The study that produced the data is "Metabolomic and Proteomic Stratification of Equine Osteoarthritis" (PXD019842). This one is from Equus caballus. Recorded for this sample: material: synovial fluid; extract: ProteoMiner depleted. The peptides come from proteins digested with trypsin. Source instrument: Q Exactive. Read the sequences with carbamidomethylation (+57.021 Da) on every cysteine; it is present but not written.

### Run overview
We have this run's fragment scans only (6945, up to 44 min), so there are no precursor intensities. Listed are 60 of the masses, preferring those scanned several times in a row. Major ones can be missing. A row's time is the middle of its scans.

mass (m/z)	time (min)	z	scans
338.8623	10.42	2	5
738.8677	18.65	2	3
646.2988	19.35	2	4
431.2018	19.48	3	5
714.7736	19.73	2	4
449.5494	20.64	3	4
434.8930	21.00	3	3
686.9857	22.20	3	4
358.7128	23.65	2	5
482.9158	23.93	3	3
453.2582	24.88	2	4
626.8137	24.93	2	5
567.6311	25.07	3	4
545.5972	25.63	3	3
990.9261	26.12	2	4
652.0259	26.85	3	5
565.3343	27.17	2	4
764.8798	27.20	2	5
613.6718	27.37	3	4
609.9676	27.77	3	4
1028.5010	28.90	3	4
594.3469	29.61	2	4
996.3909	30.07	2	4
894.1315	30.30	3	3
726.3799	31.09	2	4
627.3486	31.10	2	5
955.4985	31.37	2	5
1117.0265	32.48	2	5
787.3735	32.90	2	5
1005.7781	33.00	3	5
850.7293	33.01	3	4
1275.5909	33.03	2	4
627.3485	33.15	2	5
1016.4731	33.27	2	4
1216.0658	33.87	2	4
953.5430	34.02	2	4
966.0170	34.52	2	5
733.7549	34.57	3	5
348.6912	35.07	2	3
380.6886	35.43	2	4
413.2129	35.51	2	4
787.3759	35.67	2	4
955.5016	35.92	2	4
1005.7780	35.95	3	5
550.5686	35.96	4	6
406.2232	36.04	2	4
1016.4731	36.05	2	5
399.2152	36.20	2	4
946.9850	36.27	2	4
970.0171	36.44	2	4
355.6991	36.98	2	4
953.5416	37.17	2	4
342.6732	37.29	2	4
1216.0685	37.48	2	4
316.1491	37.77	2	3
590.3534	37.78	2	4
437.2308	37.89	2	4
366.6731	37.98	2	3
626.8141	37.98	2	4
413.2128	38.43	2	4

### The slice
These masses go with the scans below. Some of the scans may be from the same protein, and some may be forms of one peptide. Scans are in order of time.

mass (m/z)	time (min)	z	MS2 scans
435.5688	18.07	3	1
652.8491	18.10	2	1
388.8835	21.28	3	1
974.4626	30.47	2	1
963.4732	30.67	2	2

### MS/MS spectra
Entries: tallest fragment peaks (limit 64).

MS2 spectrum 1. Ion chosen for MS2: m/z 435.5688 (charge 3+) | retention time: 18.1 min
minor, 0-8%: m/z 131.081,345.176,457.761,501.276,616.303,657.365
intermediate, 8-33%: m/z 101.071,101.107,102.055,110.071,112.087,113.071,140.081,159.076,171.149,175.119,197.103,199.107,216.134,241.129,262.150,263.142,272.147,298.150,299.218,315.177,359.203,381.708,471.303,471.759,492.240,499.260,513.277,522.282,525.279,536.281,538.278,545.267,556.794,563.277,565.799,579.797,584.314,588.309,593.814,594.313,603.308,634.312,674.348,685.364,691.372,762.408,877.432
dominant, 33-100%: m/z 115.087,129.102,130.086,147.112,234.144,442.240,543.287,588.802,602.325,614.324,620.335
Interpreted peaks: [(543.29, "b5"), (129.10, "y1-18"), (130.09, "y1-17"), (147.11, "y1"), (442.24, "int(GRID)"), (234.14, "y2"), (614.32, "b6"), (620.34, "y5"), (602.33, "y11(2+)"), (315.18, "b3"), (471.76, "b9(2+)"), (112.09, "immonium R-17"), (691.37, "y6"), (298.15, "b3-17"), (579.80, "b11(2+)"), (525.28, "b5-18"), (603.31, "y5-17"), (536.28, "b10(2+)"), (762.41, "y7"), (159.08, "b2"), (216.13, "y2-18"), (272.15, "b5(2+)"), (685.36, "b7"), (594.31, "y11-17(2+) 13C"), (381.71, "y7(2+)"), (102.06, "immonium E"), (593.81, "y11-17(2+)"), (877.43, "y8"), (674.35, "y6-17"), (101.11, "immonium K"), (263.14, "b5-18(2+)"), (657.37, "a7"), (501.28, "y4-18"), (131.08, "a2"), (345.18, "y3-18")]
Suggested sequence: TGRIDAATRESK - very high

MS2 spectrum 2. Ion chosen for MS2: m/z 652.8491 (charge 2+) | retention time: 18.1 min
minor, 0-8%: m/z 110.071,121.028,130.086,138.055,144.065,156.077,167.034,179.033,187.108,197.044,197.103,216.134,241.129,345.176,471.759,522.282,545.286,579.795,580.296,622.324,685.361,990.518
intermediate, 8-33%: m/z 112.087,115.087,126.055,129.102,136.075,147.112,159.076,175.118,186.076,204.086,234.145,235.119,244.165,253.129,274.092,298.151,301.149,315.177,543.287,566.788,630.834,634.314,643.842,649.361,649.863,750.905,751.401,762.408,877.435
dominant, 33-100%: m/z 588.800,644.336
The same neutral mass as scan 1, in a different charge state and at about the same time. Shared peaks include that scan's b5, b7, b9(2+), b11(2+), y1, y2, y7 and y8.
Interpreted peaks: [(644.34, "precursor-17(2+)"), (543.29, "b5"), (762.41, "y7"), (129.10, "y1-18"), (298.15, "b3-17"), (315.18, "b3"), (643.84, "precursor-18(2+)"), (877.44, "y8"), (112.09, "immonium R-17"), (147.11, "y1"), (159.08, "b2"), (234.15, "y2"), (990.52, "y9"), (471.76, "b9(2+)"), (580.30, "b11(2+) 13C"), (216.13, "y2-18"), (345.18, "y3-18"), (130.09, "y1-17"), (579.80, "b11(2+)"), (685.36, "b7")]
Suggested sequence: TGRIDAATRESK - very high

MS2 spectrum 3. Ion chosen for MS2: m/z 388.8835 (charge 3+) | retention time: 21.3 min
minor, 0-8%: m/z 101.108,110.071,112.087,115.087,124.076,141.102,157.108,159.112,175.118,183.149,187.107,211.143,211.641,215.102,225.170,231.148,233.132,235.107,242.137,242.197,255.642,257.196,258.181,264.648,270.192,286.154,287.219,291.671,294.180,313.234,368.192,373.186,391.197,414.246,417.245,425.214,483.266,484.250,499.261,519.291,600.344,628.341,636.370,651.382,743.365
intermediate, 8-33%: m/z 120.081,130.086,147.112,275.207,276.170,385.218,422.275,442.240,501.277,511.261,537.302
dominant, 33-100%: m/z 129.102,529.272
Interpreted peaks: [(129.10, "y1-18"), (529.27, "b5"), (385.22, "b3"), (442.24, "b4"), (501.28, "a5"), (120.08, "immonium F"), (511.26, "b5-18"), (537.30, "y4"), (275.21, "y2"), (147.11, "y1"), (422.28, "y3"), (276.17, "int(FK)"), (130.09, "y1-17"), (270.19, "b2"), (159.11, "int(SV-28)"), (112.09, "immonium R-17"), (211.64, "y3(2+)"), (257.20, "y2-18"), (242.20, "a2"), (600.34, "a6"), (743.37, "b7"), (258.18, "y2-17"), (368.19, "b3-17"), (414.25, "a4"), (628.34, "b6"), (636.37, "y5"), (101.11, "immonium K"), (215.10, "int(VD)"), (391.20, "int(DFK)"), (519.29, "y4-18"), (425.21, "b4-17"), (187.11, "int(SV)")]
Suggested sequence: RLDGSVDFKK - very high

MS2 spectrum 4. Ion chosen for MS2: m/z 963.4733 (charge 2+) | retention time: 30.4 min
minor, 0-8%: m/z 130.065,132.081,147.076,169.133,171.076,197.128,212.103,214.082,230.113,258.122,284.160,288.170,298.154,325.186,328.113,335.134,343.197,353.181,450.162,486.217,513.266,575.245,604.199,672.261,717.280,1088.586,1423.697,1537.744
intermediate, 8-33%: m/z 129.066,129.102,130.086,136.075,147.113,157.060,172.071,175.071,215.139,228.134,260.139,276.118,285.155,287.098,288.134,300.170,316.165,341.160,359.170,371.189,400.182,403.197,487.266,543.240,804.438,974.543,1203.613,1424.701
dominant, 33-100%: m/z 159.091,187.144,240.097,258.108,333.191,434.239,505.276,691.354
Interpreted peaks: [(258.11, "b3-18"), (691.35, "y5"), (333.19, "y2"), (159.09, "immonium W"), (434.24, "y3"), (505.28, "y4"), (187.14, "int(TL-28)"), (804.44, "y6"), (147.11, "y1"), (136.08, "immonium Y"), (276.12, "b3"), (157.06, "b2-18"), (172.07, "int(NG)"), (285.16, "int(LNG)"), (260.14, "int(TW-28)"), (215.14, "int(TL)"), (1203.61, "y10"), (129.10, "y1-18"), (288.13, "int(TW)"), (130.09, "y1-17"), (359.17, "int(WAT)"), (371.19, "b4-18"), (974.54, "y8"), (400.18, "int(DNGI)"), (287.10, "int(DNG)"), (341.16, "int(WAT-18)"), (300.17, "int(IW)"), (487.27, "y4-18"), (316.17, "y2-17"), (228.13, "int(LN)"), (175.07, "b2"), (543.24, "b6-17"), (1424.70, "y12 13C"), (1088.59, "y9"), (258.12, "int(WA)"), (335.13, "int(NGY)"), (1537.74, "y13"), (197.13, "int(TL-18)"), (450.16, "int(NGYD)"), (1423.70, "y12"), (147.08, "a2"), (486.22, "b5-17")]
Suggested sequence: SSTLNGYDNGIIWATWK - very high

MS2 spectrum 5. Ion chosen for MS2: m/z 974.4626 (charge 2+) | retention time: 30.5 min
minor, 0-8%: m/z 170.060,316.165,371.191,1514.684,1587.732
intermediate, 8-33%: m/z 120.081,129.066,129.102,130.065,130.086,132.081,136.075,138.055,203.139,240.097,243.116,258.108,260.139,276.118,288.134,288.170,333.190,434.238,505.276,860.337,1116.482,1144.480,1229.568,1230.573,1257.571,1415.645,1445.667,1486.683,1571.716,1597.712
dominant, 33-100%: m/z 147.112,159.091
Compared with scan 4, the neutral mass is about 21.98 Da heavier. Recurring here: that scan's b3, y1, y2, y3 and y4. Moved by the same mass: scan 4's y12 to 1445.67.
Interpreted peaks: [(159.09, "immonium W"), (147.11, "y1"), (333.19, "y2"), (258.11, "b3-18"), (130.09, "y1-17"), (129.10, "y1-18"), (1257.57, "b12"), (434.24, "y3"), (1230.57, "a12 13C"), (1229.57, "a12"), (1144.48, "b11"), (260.14, "int(TW-28)"), (136.08, "immonium Y"), (1486.68, "a14"), (1116.48, "a11"), (288.13, "int(TW)"), (1597.71, "b15-18"), (505.28, "y4"), (276.12, "b3"), (1445.67, "y12"), (860.34, "b8"), (1514.68, "b14"), (316.17, "y2-17"), (371.19, "b4-18")]
Suggested sequence: SSTLNGYDNGIIWATWK, carrying a sodium ion in place of a proton (+21.982 Da) at an undetermined site - high

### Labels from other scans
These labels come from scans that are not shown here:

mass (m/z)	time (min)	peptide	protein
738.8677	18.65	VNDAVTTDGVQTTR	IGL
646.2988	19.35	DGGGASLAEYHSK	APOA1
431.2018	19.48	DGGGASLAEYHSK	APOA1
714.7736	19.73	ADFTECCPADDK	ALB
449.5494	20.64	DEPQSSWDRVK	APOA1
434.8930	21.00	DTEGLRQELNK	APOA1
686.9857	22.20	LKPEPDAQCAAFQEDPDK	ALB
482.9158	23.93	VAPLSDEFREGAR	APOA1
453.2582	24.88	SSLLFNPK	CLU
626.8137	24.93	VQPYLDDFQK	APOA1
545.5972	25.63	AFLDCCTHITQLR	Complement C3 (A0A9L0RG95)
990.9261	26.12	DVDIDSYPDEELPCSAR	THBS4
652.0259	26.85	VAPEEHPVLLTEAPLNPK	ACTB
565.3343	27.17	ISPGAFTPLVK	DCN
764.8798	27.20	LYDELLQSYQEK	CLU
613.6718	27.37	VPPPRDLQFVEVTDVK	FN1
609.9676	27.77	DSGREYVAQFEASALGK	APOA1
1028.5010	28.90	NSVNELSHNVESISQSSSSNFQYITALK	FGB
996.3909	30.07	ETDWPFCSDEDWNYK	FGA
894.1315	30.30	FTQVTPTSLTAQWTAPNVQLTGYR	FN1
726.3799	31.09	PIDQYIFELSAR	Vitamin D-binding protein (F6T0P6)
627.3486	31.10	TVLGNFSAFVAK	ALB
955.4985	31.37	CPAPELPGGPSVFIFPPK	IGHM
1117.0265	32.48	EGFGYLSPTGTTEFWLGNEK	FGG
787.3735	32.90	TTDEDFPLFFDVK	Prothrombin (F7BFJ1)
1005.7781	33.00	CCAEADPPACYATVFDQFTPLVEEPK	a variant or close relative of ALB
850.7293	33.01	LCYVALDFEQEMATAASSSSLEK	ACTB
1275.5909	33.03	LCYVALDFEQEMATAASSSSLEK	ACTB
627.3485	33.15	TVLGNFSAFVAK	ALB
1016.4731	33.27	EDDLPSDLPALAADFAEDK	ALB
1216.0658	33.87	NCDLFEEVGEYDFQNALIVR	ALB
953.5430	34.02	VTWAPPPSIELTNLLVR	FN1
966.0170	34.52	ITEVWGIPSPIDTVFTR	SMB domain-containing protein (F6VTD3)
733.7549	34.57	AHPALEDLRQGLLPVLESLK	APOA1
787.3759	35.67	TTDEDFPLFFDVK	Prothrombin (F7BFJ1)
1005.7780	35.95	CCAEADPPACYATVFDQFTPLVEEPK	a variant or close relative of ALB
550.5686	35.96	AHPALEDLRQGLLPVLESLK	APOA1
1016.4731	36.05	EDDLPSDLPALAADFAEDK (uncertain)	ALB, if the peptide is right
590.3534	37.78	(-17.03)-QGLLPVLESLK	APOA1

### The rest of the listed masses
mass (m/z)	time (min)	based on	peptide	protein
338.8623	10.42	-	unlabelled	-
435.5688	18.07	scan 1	TGRIDAATRESK	FGG
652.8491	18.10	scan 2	TGRIDAATRESK	FGG
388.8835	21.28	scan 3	RLDGSVDFKK	FGG
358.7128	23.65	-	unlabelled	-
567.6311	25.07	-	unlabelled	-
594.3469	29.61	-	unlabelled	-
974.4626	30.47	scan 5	SSTLNGYDNGIIWATWK, carrying a sodium ion in place of a proton (+21.982 Da) at an undetermined site	FGG
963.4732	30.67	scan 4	SSTLNGYDNGIIWATWK	FGG
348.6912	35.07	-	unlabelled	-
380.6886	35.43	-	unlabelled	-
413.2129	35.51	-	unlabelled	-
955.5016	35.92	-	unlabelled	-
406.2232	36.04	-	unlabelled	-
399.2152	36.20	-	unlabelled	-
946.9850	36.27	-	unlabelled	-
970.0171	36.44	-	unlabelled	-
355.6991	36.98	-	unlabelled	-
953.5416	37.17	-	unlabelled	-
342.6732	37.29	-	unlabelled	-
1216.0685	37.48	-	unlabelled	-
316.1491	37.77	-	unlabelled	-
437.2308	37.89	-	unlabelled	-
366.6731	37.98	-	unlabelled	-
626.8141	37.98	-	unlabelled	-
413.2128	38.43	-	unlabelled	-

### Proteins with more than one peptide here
- Scans 1, 2, 3, 4 and 5: 3 peptides of Fibrinogen gamma chain (FGG, F6W2Y1). These scans cover residues 102-113, 230-239 and 390-406 of its 444 residues.